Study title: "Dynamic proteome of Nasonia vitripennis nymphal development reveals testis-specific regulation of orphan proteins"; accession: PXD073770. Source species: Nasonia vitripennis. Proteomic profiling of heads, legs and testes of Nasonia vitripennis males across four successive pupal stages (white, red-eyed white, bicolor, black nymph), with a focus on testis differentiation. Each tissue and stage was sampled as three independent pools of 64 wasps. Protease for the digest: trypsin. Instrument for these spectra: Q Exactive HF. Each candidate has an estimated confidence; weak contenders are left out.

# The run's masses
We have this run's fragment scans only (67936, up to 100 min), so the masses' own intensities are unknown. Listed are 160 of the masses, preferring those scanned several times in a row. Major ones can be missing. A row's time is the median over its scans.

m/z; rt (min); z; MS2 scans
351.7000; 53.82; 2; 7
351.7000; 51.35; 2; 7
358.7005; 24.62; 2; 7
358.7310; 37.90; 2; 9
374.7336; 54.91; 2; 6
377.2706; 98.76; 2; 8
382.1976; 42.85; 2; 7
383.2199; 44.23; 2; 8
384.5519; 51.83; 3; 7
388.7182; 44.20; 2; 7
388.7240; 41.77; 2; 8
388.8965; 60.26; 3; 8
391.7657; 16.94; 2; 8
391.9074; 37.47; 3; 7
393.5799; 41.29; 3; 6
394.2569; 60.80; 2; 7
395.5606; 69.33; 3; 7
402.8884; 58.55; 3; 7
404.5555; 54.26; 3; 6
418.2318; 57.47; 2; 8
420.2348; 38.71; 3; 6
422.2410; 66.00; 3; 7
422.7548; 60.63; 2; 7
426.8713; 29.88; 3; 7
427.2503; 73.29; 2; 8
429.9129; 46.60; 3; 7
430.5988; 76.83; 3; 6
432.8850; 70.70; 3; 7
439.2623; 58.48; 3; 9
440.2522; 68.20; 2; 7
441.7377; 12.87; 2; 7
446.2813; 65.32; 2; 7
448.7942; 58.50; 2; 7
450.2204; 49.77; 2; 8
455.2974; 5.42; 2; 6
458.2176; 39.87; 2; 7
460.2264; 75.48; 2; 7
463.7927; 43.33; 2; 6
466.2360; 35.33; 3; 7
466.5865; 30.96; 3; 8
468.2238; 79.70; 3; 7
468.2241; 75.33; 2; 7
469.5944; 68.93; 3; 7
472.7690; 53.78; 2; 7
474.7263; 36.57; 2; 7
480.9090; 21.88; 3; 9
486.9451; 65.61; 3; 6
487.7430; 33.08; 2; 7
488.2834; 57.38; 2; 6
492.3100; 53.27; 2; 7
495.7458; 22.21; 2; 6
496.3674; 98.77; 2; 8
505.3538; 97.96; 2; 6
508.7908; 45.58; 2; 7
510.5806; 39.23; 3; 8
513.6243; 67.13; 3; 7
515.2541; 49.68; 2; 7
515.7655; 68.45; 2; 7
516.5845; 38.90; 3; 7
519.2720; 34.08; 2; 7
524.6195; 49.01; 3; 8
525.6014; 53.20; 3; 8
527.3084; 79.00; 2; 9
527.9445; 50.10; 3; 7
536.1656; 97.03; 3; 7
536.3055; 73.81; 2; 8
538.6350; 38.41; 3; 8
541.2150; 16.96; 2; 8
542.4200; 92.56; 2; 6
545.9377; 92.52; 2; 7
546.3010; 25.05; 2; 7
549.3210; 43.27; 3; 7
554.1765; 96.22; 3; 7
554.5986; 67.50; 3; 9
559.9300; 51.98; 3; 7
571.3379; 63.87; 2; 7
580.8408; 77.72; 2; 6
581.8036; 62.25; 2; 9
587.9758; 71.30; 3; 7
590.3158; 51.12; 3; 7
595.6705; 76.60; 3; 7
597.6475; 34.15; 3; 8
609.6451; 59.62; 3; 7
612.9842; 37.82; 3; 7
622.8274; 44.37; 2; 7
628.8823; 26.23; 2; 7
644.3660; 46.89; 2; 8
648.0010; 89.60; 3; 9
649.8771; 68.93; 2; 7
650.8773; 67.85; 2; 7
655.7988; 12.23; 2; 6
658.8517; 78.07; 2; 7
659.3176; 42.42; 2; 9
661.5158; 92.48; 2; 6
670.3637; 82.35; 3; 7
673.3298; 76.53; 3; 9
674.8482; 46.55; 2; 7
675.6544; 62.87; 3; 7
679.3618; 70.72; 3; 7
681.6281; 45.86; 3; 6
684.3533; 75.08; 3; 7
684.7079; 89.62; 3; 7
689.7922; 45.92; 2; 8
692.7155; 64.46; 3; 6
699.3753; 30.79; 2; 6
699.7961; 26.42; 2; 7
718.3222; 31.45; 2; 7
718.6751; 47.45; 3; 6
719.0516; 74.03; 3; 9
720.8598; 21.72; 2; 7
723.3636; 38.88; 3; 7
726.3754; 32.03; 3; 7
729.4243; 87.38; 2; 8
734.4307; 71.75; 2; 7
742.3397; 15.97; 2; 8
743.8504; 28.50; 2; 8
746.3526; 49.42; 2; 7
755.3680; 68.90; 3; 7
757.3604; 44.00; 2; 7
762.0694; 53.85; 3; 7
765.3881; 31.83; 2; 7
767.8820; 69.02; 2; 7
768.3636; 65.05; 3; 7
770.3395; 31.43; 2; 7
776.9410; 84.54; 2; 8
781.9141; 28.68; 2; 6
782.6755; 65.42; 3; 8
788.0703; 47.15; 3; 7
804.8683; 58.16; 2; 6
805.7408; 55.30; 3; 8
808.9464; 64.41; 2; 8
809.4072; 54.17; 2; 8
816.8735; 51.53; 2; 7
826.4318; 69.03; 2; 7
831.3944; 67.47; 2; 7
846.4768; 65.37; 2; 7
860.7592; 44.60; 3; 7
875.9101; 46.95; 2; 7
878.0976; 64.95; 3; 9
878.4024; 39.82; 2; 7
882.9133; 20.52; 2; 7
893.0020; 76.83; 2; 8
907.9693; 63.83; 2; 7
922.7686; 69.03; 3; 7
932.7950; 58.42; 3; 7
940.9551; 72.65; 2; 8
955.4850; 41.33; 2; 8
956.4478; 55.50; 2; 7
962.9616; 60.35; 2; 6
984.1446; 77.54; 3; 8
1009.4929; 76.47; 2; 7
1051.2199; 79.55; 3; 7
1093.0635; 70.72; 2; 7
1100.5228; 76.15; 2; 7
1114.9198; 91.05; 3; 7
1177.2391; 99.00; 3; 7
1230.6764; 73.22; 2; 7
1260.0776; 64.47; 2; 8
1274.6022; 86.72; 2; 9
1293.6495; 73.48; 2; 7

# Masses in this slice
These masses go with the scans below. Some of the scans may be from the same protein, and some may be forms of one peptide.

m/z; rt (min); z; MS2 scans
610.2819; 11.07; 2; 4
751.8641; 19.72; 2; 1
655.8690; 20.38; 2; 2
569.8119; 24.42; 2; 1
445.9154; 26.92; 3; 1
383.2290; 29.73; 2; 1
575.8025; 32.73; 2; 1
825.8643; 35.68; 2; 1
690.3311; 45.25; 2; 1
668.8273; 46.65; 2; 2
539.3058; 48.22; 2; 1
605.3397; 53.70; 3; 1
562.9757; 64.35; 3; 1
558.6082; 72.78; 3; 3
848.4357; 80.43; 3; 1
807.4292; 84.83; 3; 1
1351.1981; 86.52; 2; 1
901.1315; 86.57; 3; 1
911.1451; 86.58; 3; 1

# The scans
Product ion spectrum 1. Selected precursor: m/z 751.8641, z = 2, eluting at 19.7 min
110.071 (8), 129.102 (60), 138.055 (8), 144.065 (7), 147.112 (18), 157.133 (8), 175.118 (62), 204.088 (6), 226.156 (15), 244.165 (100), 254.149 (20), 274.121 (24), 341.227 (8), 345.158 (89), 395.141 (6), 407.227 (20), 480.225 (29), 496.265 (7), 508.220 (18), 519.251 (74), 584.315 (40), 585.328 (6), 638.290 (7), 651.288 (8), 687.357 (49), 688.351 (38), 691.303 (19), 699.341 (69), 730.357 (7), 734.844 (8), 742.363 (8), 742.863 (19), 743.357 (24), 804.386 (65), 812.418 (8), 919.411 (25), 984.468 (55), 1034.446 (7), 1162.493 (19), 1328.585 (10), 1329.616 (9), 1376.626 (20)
Matched peaks:
ion	m/z
y4	519.251
b6	699.341
y7	804.386
y1	175.118
b9	984.468
b5	584.315
y8	919.411
prec-NH3^2	743.357
y6	691.303
y10	1162.493
prec-H2O^2	742.863
b12	1328.585
y11-NH3^2	651.288
b3	341.227
b7	812.418
a2	157.133
y9	1034.446
Putative peptide: ALRQDDIGDNTER (prob. 0.99)
Source protein: Vitellogenin domain-containing protein (A0A7M7GF21)

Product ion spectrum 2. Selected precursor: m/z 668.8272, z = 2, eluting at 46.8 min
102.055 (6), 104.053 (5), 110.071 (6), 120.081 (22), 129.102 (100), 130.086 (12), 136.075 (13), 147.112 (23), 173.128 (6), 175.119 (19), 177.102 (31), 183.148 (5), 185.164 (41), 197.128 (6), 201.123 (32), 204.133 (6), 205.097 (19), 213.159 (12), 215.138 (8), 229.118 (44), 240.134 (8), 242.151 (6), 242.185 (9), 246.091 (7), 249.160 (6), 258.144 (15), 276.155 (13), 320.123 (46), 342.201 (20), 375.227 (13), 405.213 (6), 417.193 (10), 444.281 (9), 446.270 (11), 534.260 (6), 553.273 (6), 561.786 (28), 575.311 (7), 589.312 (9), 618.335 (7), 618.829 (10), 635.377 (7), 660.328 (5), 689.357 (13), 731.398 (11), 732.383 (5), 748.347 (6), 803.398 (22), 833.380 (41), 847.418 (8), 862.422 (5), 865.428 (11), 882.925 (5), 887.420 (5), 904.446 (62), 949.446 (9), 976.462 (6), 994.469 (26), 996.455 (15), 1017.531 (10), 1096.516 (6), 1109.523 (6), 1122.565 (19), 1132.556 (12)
Matched peaks:
ion	m/z
y8	904.446
b3	320.123
a2	177.102
imm. F	120.081
y7	803.398
b2	205.097
y1	175.119
y6	689.357
y10	1132.556
y4	446.270
y9	1017.531
y5	575.311
imm. E	102.055
y8-NH3	887.420
Putative peptide: GFDITNNEATVR (prob. 0.99)
Source protein: DZF domain-containing protein (100123746, A0A7M7G9T6)
Looks chimeric with: VLKEDDFLVEK (2+, m/z 667.86): y1 147.112, b2 213.159, y2 276.155, y5 635.377, b7 847.418, y7 865.428, y8 994.469, y9 1122.565

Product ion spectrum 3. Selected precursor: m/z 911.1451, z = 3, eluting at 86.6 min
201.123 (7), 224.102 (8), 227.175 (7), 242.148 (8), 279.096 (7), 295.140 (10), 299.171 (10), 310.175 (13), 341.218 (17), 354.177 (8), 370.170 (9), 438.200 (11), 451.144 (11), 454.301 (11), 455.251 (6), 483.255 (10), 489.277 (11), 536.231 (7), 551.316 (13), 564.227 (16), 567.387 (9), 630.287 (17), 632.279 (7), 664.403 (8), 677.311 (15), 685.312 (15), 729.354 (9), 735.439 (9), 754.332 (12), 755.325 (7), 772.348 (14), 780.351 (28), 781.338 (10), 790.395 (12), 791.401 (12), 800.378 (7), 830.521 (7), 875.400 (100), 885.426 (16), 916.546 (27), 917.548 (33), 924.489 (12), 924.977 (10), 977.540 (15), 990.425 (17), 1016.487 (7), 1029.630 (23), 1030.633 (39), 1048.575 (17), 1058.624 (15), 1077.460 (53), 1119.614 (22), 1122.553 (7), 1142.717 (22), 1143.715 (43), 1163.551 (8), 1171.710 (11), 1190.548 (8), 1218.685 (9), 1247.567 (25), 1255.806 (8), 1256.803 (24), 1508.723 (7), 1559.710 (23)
Matched peaks:
ion	m/z
y8	875.400
y10	1077.460
a11	1143.715
a10	1030.633
y16^2	780.351
y12	1247.567
y16	1559.710
b3	341.218
y9	990.425
b10	1058.624
y5	489.277
b11	1171.710
y8^2	438.200
b4	454.301
internal PGSAGI	483.255
b5	567.387
internal PGSAG	370.170
internal AGI	242.148
y11	1190.548
Putative peptide: VLQLLSSGLFLPGSAGISDPC[+57.0215]EGGSIR as its M+1 isotope (prob. 0.90)
Source protein: DZF domain-containing protein (100123746, A0A7M7G9T6)

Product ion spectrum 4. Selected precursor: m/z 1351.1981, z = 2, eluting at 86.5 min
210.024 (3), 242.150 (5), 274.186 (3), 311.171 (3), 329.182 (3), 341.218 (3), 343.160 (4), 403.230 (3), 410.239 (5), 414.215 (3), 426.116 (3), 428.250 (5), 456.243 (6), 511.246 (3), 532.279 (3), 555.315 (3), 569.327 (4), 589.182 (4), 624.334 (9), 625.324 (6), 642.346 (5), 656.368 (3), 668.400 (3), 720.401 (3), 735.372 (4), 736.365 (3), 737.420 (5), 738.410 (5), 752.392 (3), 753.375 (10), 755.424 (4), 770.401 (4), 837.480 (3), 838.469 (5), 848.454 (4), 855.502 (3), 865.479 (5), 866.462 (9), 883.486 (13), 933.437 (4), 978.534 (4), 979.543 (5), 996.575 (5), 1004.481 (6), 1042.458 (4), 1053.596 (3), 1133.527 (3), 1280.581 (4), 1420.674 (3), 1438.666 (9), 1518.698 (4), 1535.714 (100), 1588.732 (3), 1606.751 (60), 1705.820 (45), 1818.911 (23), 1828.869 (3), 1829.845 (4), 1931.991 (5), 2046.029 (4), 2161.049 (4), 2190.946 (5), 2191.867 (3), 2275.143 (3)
Matched peaks:
ion	m/z
y13	1535.714
y14	1606.751
y15	1705.820
y16	1818.911
b8	883.486
b7-NH3	753.375
b8-NH3	866.462
y12	1438.666
y8	1004.481
internal LDNL	456.243
y17	1931.991
b9-NH3	979.543
b9	996.575
b4-H2O	410.239
b8-H2O	865.479
b2	242.150
b4	428.250
b7	770.401
y19	2161.049
internal LDN	343.160
y13-NH3	1518.698
y18	2046.029
y7	933.437
y10	1280.581
y14-H2O	1588.732
b3-H2O	311.171
y4	532.279
y9	1133.527
internal NLI	341.218
b7-H2O	752.392
y3	403.230
b3	329.182
y2	274.186
b6	656.368
Putative peptide: LQSVLDNLIVAPGTFEAC[+57.0215]QLEEVR (prob. 0.99)
Source protein: DZF domain-containing protein (100123746, A0A7M7G9T6)

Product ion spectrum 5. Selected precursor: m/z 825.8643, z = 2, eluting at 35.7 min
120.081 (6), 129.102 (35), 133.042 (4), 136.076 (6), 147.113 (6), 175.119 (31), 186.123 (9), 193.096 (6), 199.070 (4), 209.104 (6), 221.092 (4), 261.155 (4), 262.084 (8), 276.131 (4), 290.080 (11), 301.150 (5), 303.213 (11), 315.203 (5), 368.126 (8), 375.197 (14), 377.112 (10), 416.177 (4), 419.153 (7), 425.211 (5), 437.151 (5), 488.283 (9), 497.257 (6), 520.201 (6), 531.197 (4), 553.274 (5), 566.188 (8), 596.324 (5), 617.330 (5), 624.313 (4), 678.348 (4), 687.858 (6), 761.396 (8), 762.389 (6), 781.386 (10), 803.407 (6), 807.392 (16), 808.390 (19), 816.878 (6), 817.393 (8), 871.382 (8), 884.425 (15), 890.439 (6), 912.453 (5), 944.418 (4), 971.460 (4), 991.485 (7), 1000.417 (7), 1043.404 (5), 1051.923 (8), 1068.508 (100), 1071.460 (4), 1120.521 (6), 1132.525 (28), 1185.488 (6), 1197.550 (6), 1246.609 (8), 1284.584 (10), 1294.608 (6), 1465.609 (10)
Matched peaks:
ion	m/z
y1-H2O	129.102
y4	375.197
y13	1465.609
b2	186.123
y5	488.283
y9	991.485
y8	890.439
y1	147.113
y7	803.407
y10	1120.521
y6	617.330
b3	301.150
b4	416.177
b5	531.197
y2	261.155
Putative peptide: GKDDDETSWELGGNK (prob. 0.99)
Source protein: Transcriptional coactivator p15 (PC4) C-terminal domain-containing protein (100115748, A0A7M7QT92)
Looks chimeric with: YGM[+15.9949]SEPSPYAQSYR (2+, m/z 826.36): y1 175.119, b2 221.092, b3 368.126, y3 425.211, y4 553.274, y5 624.313, y7 884.425, y8 971.460, y9 1068.508, y10 1197.550, y11 1284.584

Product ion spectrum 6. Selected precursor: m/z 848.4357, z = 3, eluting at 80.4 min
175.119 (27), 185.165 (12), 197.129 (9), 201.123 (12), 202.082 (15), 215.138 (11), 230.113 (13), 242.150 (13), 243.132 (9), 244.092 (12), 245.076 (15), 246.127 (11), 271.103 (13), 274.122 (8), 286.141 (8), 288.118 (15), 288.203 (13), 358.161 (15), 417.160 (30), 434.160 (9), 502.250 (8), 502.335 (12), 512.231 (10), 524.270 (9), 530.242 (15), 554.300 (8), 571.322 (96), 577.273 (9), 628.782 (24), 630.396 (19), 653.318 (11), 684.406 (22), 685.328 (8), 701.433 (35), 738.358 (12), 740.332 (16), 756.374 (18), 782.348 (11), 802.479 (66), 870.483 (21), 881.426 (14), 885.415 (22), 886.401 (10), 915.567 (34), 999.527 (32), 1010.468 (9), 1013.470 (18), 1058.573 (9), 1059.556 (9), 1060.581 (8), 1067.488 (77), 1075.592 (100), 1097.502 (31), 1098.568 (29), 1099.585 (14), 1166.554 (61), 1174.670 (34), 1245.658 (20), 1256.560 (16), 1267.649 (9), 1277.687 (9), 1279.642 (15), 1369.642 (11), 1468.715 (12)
Matched peaks:
ion	m/z
y9	1075.592
y7	802.479
y6	701.433
y10	1174.670
y8	915.567
y1	175.119
b11^2	628.782
b8	885.415
y6-NH3	684.406
y5	630.396
b7	756.374
b9	1013.470
b11	1256.560
y2	288.203
b7-H2O	738.358
b13	1468.715
y4	502.335
b12	1369.642
y9-NH3	1058.573
b12^2	685.328
Putative peptide: VHTAM[+15.9949]SLEQQDLVC[+57.0215]LTAQTLLR (prob. 0.99)
Source protein: DZF domain-containing protein (100123746, A0A7M7G9T6)
Looks chimeric with: NSSYFVEWIPNNVK (2+, m/z 848.92): b2 202.082, y5 571.322, y7 870.483, y8 999.527, y10 1245.658

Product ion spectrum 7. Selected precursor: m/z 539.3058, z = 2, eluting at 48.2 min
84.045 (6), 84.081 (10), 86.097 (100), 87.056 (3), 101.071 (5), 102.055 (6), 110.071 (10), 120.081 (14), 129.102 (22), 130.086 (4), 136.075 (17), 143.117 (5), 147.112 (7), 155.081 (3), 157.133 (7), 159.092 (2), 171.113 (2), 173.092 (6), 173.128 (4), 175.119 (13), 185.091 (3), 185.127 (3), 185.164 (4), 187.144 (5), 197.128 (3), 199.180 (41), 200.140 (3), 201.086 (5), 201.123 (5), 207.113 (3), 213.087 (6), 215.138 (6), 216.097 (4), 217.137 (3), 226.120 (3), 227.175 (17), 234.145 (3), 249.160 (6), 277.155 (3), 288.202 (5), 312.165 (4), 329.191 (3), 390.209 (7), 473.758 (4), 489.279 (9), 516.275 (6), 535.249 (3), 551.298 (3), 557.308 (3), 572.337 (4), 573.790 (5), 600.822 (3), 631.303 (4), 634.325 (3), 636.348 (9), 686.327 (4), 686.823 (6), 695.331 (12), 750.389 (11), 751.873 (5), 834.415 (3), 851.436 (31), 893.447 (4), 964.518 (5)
Matched peaks:
ion	m/z
imm. L/I	86.097
a2	199.180
y7	851.436
b2	227.175
imm. F	120.081
y1	175.119
y6	750.389
y5	636.348
y4	489.279
y3	390.209
internal LT	215.138
imm. Q-NH3	84.045
imm. Q	101.071
internal LT-CO	187.144
y8	964.518
y8-H2O^2	473.758
internal TN	216.097
internal LT-H2O	197.128
y7-NH3	834.415
imm. N	87.056
Putative peptide: ILTNFVQSR (prob. 0.99)
Source protein: Vitellogenin domain-containing protein (A0A7M7GF21)

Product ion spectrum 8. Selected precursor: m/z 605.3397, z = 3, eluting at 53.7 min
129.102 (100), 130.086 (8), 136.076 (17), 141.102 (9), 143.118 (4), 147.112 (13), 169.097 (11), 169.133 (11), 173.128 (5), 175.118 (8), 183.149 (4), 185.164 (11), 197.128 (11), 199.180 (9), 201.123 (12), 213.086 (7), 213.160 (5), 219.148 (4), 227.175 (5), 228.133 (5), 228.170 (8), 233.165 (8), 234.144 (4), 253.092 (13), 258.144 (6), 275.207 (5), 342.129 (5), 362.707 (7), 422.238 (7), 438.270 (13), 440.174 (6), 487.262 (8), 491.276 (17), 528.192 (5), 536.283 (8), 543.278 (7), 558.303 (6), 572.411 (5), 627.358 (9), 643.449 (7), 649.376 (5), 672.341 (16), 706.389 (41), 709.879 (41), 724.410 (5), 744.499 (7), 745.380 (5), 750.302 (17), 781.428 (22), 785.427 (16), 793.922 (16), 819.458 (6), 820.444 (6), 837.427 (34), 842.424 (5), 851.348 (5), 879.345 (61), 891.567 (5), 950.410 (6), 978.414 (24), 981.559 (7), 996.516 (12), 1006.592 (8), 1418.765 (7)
Matched peaks:
ion	m/z
y1-H2O	129.102
y13^2	709.879
y15^2	793.922
y1	147.112
b2	228.170
y1-NH3	130.086
y9	1006.592
y6	643.449
y7	744.499
y13	1418.765
y8	891.567
y5	572.411
y2	275.207
Putative peptide: VKPAPDEADFTAALLKK (prob. 0.99)
Source protein: DZF domain-containing protein (100123746, A0A7M7G9T6)

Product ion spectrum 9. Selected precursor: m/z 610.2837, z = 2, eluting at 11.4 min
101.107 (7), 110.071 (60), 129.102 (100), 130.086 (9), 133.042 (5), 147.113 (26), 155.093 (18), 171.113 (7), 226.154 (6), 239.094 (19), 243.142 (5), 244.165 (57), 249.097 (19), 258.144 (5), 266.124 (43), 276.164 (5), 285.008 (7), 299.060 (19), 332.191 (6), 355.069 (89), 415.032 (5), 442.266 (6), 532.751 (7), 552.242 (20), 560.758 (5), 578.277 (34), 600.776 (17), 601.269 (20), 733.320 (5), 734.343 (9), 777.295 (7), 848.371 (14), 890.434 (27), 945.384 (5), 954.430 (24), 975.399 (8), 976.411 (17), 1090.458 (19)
Matched peaks:
ion	m/z
y1-H2O	129.102
y2	244.165
y1	147.113
prec-NH3^2	601.269
y9	1090.458
prec-H2O^2	600.776
y8	976.411
y7	848.371
y1-NH3	130.086
b8	975.399
a1	101.107
b6	777.295
y4	442.266
y2-H2O	226.154
imm. C(cam)	133.042
b2	243.142
Putative peptide: KNQDMC[+57.0215]PTPK as its M+1 isotope (prob. 0.99)
Source protein: DZF domain-containing protein (100123746, A0A7M7G9T6)

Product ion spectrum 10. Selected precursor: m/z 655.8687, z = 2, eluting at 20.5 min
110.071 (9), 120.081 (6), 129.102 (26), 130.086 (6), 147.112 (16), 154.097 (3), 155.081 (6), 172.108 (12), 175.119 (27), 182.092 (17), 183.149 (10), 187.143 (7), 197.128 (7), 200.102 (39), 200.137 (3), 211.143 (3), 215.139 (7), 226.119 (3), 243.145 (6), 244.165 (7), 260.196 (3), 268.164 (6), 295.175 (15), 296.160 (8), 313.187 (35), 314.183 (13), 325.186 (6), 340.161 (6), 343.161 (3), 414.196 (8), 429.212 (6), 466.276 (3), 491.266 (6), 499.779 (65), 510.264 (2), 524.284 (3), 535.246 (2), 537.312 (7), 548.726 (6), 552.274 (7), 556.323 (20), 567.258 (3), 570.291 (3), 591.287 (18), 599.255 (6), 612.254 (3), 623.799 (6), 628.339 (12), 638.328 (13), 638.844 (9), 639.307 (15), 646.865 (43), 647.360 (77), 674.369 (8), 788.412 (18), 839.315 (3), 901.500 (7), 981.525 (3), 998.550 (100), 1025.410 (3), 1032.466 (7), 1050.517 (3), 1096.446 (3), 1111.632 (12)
Matched peaks:
ion	m/z
y8	998.550
prec-NH3^2	647.360
y8^2	499.779
prec-H2O^2	646.865
b2	200.102
b3	313.187
y1	175.119
y9^2	556.323
y6	788.412
b2-H2O	182.092
b3-H2O	295.175
y9	1111.632
a2	172.108
internal LP-CO	183.149
imm. H	110.071
y5	674.369
b3-NH3	296.160
y4	537.312
y7	901.500
internal PIN	325.186
y8-NH3^2	491.266
y3	466.276
y8-NH3	981.525
internal LP	211.143
Putative peptide: QALPINHAYKR (prob. 0.99)
Source protein: DZF domain-containing protein (100123746, A0A7M7G9T6)

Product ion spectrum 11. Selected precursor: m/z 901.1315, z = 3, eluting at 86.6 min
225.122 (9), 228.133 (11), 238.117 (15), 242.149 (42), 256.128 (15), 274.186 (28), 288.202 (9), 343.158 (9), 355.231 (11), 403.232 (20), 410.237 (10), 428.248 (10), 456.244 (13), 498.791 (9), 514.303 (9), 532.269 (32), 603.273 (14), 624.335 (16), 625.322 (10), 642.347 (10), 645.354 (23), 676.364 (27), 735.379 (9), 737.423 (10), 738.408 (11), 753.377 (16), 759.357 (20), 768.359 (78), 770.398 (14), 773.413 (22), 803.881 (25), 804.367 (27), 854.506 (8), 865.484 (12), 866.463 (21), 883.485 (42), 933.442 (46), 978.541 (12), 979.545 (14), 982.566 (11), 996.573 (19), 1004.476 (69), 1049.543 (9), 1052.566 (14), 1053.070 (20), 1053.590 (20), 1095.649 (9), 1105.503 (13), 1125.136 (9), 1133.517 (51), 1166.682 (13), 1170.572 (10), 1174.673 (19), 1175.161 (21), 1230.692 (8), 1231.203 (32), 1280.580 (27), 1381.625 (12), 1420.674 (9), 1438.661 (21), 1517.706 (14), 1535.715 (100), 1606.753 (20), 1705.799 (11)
Same neutral mass as scan 4, in a different charge state and at about the same time. Shared peaks include scan 4's y7, y8, y9, y10, y12, y13, y14 and y15.
Matched peaks:
ion	m/z
y13	1535.715
y13^2	768.359
y8	1004.476
y9	1133.517
y7	933.442
b8	883.485
b2	242.149
y4	532.269
y2	274.186
y10	1280.580
y14^2	803.881
y5	645.354
y6	773.413
y12	1438.661
b8-NH3	866.463
y3	403.232
y13-H2O^2	759.357
y14	1606.753
b9	996.573
b7-NH3	753.377
internal PGT-H2O	238.117
internal PGT	256.128
y13-H2O	1517.706
internal PGTFEA	603.273
b7	770.398
b9-NH3	979.545
internal LDNL	456.244
b11	1166.682
b8-H2O	865.484
y11	1381.625
y15	1705.799
internal NL	228.133
b4	428.248
b4-H2O	410.237
internal LDN	343.158
y12-H2O	1420.674
b10	1095.649
b2-NH3	225.122
Putative peptide: LQSVLDNLIVAPGTFEAC[+57.0215]QLEEVR (prob. 0.99)
Source protein: DZF domain-containing protein (100123746, A0A7M7G9T6)

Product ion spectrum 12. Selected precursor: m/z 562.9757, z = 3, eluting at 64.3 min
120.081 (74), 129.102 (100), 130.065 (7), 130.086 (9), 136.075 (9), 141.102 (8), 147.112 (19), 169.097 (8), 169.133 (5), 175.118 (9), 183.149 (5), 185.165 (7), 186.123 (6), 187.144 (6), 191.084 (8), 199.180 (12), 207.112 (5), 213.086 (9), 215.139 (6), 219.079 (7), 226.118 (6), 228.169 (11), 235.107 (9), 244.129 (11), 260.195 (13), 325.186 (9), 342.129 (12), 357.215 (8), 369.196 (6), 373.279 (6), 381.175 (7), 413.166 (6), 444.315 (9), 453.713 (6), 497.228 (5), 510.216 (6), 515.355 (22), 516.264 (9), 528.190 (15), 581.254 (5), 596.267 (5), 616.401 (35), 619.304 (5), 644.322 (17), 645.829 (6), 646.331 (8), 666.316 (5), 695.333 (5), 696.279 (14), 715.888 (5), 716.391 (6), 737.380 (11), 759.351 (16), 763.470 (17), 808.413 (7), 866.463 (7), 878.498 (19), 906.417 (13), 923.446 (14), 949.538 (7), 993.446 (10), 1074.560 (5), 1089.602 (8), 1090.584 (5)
Matched peaks:
ion	m/z
y1-H2O	129.102
imm. F	120.081
y6	616.401
y5	515.355
y1	147.112
y8	878.498
y7	763.470
internal PDEAD	528.190
b9	923.446
y2	260.195
b9-NH3	906.417
internal PDE	342.129
b2	228.169
internal TAA	244.129
b7	737.380
internal PD	213.086
y4	444.315
y1-NH3	130.086
y12^2 M+1	646.331
internal PA	169.097
internal PA-CO	141.102
internal TAAL	357.215
y9	949.538
internal PAPD	381.175
b8	808.413
internal PAPDE	510.216
y3	373.279
y12^2	645.829
y3^2	187.144
internal TAA-H2O	226.118
b9-NH3^2	453.713
internal APDE	413.166
b7^2	369.196
internal PAPDEA	581.254
Putative peptide: VKPAPDEADFTAALLK as its M+1 isotope (prob. 0.99)
Source protein: DZF domain-containing protein (100123746, A0A7M7G9T6)

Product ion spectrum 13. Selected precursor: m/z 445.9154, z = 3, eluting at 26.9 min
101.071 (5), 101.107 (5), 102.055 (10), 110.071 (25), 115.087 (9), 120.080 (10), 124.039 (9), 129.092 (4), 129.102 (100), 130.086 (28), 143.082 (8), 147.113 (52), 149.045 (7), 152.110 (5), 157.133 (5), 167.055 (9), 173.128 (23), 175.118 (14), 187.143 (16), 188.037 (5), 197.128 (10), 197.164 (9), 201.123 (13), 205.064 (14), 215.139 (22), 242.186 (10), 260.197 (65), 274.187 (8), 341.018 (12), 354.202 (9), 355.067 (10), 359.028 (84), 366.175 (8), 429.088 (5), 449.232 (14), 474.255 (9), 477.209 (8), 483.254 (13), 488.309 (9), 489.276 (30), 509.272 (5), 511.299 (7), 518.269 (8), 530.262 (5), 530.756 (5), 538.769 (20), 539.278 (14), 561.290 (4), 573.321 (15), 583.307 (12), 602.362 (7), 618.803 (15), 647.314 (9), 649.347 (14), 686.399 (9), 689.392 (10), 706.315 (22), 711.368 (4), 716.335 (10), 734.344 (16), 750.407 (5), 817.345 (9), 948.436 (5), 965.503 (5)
Matched peaks:
ion	m/z
y1-H2O	129.102
y2	260.197
y1	147.113
y1-NH3	130.086
imm. H	110.071
internal PDQHLD	706.315
b9^2	538.769
y8^2	483.254
b5	583.307
b2	242.186
imm. E	102.055
y8-H2O^2	474.255
b3-NH3	354.202
y4	488.309
internal HLD	366.175
imm. Q	101.071
y8	965.503
b9-NH3^2	530.262
a1	101.107
b6	711.368
Putative peptide: KLEPDQHLDIK (prob. 0.99)
Source protein: DZF domain-containing protein (100123746, A0A7M7G9T6)

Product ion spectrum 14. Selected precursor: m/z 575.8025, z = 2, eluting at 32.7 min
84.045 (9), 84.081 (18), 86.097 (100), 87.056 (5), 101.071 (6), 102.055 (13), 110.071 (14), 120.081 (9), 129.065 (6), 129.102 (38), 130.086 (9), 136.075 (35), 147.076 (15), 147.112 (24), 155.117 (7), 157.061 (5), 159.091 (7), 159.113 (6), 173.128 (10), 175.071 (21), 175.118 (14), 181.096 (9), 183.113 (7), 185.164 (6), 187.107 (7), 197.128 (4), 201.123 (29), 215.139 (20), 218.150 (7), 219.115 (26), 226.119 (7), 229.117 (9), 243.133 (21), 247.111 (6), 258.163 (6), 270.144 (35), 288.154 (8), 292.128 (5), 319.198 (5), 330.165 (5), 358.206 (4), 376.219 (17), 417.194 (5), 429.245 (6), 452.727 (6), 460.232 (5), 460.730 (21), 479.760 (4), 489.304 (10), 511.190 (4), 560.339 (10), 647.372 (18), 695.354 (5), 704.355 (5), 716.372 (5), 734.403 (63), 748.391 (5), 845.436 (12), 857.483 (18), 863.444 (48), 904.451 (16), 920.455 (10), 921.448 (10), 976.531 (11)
Matched peaks:
ion	m/z
imm. L/I	86.097
y8	734.403
y9	863.444
y1-H2O	129.102
b3-H2O	270.144
y2-NH3	201.123
y1	147.112
b2	175.071
internal LE	243.133
internal LE-CO	215.139
imm. K-NH3	84.081
y7	647.372
y4	376.219
a2	147.076
imm. E	102.055
y9-H2O	845.436
y10	976.531
y5	489.304
y6	560.339
y1-NH3	130.086
imm. E-H2O	84.045
b3	288.154
y2	218.150
b2-H2O	157.061
internal SLE	330.165
b4	417.194
y3	319.198
y4-H2O	358.206
y10-H2O^2	479.760
Putative peptide: SSLESSALGTAK (prob. 0.99)
Source protein: Vitellogenin domain-containing protein (A0A7M7GF21)

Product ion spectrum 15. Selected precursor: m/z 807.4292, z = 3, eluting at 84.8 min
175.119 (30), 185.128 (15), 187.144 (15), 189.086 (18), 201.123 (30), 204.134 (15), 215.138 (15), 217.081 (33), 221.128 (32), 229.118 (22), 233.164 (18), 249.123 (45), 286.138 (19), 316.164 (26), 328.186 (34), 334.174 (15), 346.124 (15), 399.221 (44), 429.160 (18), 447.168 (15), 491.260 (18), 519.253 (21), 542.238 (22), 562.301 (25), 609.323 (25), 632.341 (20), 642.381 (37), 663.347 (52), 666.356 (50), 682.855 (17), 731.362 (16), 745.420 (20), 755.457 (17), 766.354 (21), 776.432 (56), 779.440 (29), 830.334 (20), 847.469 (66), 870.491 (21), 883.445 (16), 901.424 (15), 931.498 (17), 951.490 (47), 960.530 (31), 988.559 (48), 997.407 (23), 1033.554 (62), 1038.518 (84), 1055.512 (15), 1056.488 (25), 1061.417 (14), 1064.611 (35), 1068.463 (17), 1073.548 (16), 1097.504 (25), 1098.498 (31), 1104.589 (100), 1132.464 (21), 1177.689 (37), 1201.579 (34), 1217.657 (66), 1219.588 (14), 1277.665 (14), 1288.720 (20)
Matched peaks:
ion	m/z
y9	847.469
y8	776.432
y7	663.347
b2	217.081
y2-NH3	201.123
y6	562.301
b4-H2O	429.160
a2	189.086
y5	491.260
b3	346.124
b4	447.168
y13	1277.665
Putative peptide: SEETILNDKLSETLALTAAAMAK (prob. 0.90)
Source protein: Vitellogenin domain-containing protein (A0A7M7GF21)
Looks chimeric with: ANETPVGLAGYFYSGDISQIYR (3+, m/z 807.73): y1 175.119, y5 666.356, y6 779.440, y8 951.490, y9 1038.518, y10 1201.579

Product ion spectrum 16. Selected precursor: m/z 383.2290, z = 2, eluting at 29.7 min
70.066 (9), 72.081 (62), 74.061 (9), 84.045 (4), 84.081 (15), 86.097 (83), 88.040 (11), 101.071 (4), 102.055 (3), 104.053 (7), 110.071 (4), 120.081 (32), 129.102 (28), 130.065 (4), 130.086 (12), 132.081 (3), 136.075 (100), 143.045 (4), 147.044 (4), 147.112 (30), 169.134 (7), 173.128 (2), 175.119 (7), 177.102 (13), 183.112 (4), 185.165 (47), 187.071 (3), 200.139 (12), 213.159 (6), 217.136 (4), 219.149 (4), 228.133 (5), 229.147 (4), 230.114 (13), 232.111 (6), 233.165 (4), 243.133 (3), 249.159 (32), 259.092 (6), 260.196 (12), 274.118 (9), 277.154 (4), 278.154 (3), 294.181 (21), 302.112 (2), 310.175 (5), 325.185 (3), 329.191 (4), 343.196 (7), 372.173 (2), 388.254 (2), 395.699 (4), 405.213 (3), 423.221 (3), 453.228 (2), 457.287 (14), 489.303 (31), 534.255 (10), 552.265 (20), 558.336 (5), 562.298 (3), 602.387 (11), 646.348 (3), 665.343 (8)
Matched peaks: -
Putative peptide: not identified

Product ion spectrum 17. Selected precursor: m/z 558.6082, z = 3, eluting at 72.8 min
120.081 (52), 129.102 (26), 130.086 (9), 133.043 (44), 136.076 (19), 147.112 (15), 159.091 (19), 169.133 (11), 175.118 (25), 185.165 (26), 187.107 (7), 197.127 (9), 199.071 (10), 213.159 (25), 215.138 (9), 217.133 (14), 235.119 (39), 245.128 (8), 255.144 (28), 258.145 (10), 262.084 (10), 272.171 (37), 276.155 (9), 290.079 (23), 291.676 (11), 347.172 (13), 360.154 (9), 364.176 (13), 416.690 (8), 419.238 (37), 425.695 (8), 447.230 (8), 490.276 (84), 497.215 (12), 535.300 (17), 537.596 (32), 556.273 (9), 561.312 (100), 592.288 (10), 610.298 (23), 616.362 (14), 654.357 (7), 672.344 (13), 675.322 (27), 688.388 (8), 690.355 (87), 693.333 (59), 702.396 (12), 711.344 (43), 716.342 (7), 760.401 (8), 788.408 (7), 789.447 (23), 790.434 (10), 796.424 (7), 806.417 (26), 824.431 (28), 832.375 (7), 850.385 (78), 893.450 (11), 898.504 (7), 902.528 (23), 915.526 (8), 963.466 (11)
Matched peaks:
ion	m/z
y5	561.312
y6	690.355
y4	490.276
y7	850.385
b6-H2O	693.333
imm. F	120.081
imm. C(cam)	133.043
b6	711.344
b2	235.119
y2	272.171
y3	419.238
y2-NH3	255.144
b7	824.431
b7-H2O	806.417
y1	175.118
internal C[+57.0215]E	290.079
b5	610.298
internal PF-CO	217.133
y6-H2O	672.344
b6-H2O^2	347.172
b3-H2O	364.176
b4	497.215
y8	963.466
internal C[+57.0215]E-CO	262.084
b5-H2O	592.288
internal LT-H2O	197.127
internal LT	215.138
internal PFD	360.154
y7^2	425.695
y7-H2O^2	416.690
internal PF	245.128
y7-H2O	832.375
Putative peptide: HPFDLTLC[+57.0215]EAAFPR (prob. 0.99)
Source protein: DZF domain-containing protein (100123746, A0A7M7G9T6)

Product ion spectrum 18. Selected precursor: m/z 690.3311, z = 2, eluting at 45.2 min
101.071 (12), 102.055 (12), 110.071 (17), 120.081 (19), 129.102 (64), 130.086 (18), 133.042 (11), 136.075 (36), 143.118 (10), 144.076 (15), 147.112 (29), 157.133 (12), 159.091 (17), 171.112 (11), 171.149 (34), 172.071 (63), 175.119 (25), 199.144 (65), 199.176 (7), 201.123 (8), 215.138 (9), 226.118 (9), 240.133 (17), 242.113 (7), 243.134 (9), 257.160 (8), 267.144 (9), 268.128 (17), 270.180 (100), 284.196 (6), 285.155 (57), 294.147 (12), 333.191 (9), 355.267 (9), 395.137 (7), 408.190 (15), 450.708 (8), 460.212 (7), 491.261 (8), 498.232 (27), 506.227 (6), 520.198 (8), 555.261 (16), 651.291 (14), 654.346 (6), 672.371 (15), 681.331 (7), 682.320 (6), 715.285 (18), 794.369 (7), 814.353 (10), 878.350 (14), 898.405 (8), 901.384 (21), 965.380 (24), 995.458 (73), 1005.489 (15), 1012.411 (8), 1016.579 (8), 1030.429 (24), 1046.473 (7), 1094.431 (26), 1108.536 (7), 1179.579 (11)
Matched peaks:
ion	m/z
y1-H2O	129.102
y1	147.112
y1-NH3	130.086
imm. W	159.091
imm. E	102.055
imm. C(cam)	133.042
y2	333.191
b9	1046.473
prec-NH3^2	681.331
b6-H2O	654.346
Putative peptide: KGVC[+57.0215]LNMENWK as its M+1 isotope (prob. 0.35)
Source protein: Transcriptional coactivator p15 (PC4) C-terminal domain-containing protein (100115748, A0A7M7QT92), if the peptide is right

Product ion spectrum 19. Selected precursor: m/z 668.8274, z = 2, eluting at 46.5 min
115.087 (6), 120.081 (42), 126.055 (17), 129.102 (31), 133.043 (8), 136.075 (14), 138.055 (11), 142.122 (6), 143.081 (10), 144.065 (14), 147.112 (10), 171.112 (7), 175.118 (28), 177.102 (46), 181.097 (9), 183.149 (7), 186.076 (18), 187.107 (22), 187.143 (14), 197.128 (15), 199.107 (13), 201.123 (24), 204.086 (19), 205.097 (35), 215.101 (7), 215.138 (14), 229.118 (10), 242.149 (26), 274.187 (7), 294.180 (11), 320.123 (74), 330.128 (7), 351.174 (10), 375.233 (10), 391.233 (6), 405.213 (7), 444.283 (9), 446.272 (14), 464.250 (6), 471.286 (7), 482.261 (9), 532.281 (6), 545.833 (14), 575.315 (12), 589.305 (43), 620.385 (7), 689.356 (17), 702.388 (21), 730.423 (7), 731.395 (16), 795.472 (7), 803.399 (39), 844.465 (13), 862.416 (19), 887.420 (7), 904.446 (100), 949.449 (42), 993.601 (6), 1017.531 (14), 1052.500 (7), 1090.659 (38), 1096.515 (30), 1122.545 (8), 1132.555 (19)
Same precursor as scan 2 and at about the same time. The peaks in common include scan 2's y1, y4, y5, y6, y7, y8, y9 and y10.
Matched peaks:
ion	m/z
y8	904.446
b3	320.123
a2	177.102
imm. F	120.081
y7	803.399
b2	205.097
y1	175.118
internal TV	201.123
y10	1132.555
y6	689.356
internal IT-H2O	197.128
internal IT-CO	187.143
y4	446.272
internal IT	215.138
y9	1017.531
y5	575.315
y3	375.233
internal DI	229.118
y2	274.187
y8-NH3	887.420
Putative peptide: GFDITNNEATVR (prob. 0.99)
Source protein: DZF domain-containing protein (100123746, A0A7M7G9T6)

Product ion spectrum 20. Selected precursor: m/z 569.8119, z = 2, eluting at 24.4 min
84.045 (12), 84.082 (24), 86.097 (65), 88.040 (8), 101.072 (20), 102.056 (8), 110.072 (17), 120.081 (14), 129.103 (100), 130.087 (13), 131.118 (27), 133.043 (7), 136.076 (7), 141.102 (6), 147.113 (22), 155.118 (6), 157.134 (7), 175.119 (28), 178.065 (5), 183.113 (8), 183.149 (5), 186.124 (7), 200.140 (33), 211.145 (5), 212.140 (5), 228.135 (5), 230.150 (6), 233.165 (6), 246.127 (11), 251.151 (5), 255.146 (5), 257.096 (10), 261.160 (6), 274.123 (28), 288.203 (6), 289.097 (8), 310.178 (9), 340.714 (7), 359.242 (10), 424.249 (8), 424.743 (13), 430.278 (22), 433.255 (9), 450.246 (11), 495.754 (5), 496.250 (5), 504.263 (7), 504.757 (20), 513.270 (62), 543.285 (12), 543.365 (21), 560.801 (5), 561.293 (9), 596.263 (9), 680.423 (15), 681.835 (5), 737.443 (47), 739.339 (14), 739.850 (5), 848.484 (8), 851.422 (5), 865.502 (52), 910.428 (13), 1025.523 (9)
Matched peaks:
ion	m/z
imm. L/I	86.097
y9^2	513.270
y8	865.502
y7	737.443
b2	274.123
y1	175.119
y4	430.278
y5	543.365
y9-NH3^2	504.757
imm. Q	101.072
imm. H	110.072
y6	680.423
y8-NH3^2	424.743
imm. Q-NH3	84.045
a2	246.127
y3	359.242
b5	596.263
y8^2	433.255
internal C[+57.0215]Q	289.097
imm. C(cam)	133.043
y6^2	340.714
y2	288.203
b8	851.422
internal HL	251.151
Putative peptide: IC[+57.0215]QGHLAAIR (prob. 0.99)
Source protein: DZF domain-containing protein (100123746, A0A7M7G9T6)

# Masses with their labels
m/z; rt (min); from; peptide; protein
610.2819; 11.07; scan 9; KNQDMC[+57.0215]PTPK as its M+1 isotope; DZF domain-containing protein (A0A7M7G9T6)
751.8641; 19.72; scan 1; ALRQDDIGDNTER; Vitellogenin domain-containing protein (A0A7M7GF21)
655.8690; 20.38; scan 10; QALPINHAYKR; DZF domain-containing protein (A0A7M7G9T6)
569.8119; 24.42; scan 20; IC[+57.0215]QGHLAAIR; DZF domain-containing protein (A0A7M7G9T6)
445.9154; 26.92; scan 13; KLEPDQHLDIK; DZF domain-containing protein (A0A7M7G9T6)
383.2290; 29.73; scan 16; unknown; -
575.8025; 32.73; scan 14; SSLESSALGTAK; Vitellogenin domain-containing protein (A0A7M7GF21)
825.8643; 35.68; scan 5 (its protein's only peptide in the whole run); GKDDDETSWELGGNK; Transcriptional coactivator p15 (PC4) C-terminal domain-containing protein (A0A7M7QT92) (rests on one peptide)
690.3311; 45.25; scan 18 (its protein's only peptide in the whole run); KGVC[+57.0215]LNMENWK as its M+1 isotope (only a guess); Transcriptional coactivator p15 (PC4) C-terminal domain-containing protein (A0A7M7QT92), if the peptide is right (rests on one peptide)
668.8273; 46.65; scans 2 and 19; GFDITNNEATVR; DZF domain-containing protein (A0A7M7G9T6)
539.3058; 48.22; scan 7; ILTNFVQSR; Vitellogenin domain-containing protein (A0A7M7GF21)
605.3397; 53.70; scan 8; VKPAPDEADFTAALLKK; DZF domain-containing protein (A0A7M7G9T6)
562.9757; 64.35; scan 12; VKPAPDEADFTAALLK as its M+1 isotope; DZF domain-containing protein (A0A7M7G9T6)
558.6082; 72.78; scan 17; HPFDLTLC[+57.0215]EAAFPR; DZF domain-containing protein (A0A7M7G9T6)
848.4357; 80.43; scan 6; VHTAM[+15.9949]SLEQQDLVC[+57.0215]LTAQTLLR; DZF domain-containing protein (A0A7M7G9T6)
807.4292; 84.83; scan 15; SEETILNDKLSETLALTAAAMAK; Vitellogenin domain-containing protein (A0A7M7GF21)
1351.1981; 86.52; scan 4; LQSVLDNLIVAPGTFEAC[+57.0215]QLEEVR; DZF domain-containing protein (A0A7M7G9T6)
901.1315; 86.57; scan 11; LQSVLDNLIVAPGTFEAC[+57.0215]QLEEVR; DZF domain-containing protein (A0A7M7G9T6)
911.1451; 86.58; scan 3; VLQLLSSGLFLPGSAGISDPC[+57.0215]EGGSIR as its M+1 isotope; DZF domain-containing protein (A0A7M7G9T6)

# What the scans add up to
- Scans 1, 7, 14 and 15: 4 peptides of Vitellogenin domain-containing protein (A0A7M7GF21). These scans cover residues 307-318, 373-385, 408-430 and 788-796 of its 879 residues.
- Scans 2, 3, 4, 6, 8, 9, 10, 11, 12, 13, 17, 19 and 20: 11 peptides of DZF domain-containing protein (100123746, A0A7M7G9T6). These scans cover residues 33-72, 84-107, 167-178, 190-210 and 264-323 of its 384 residues.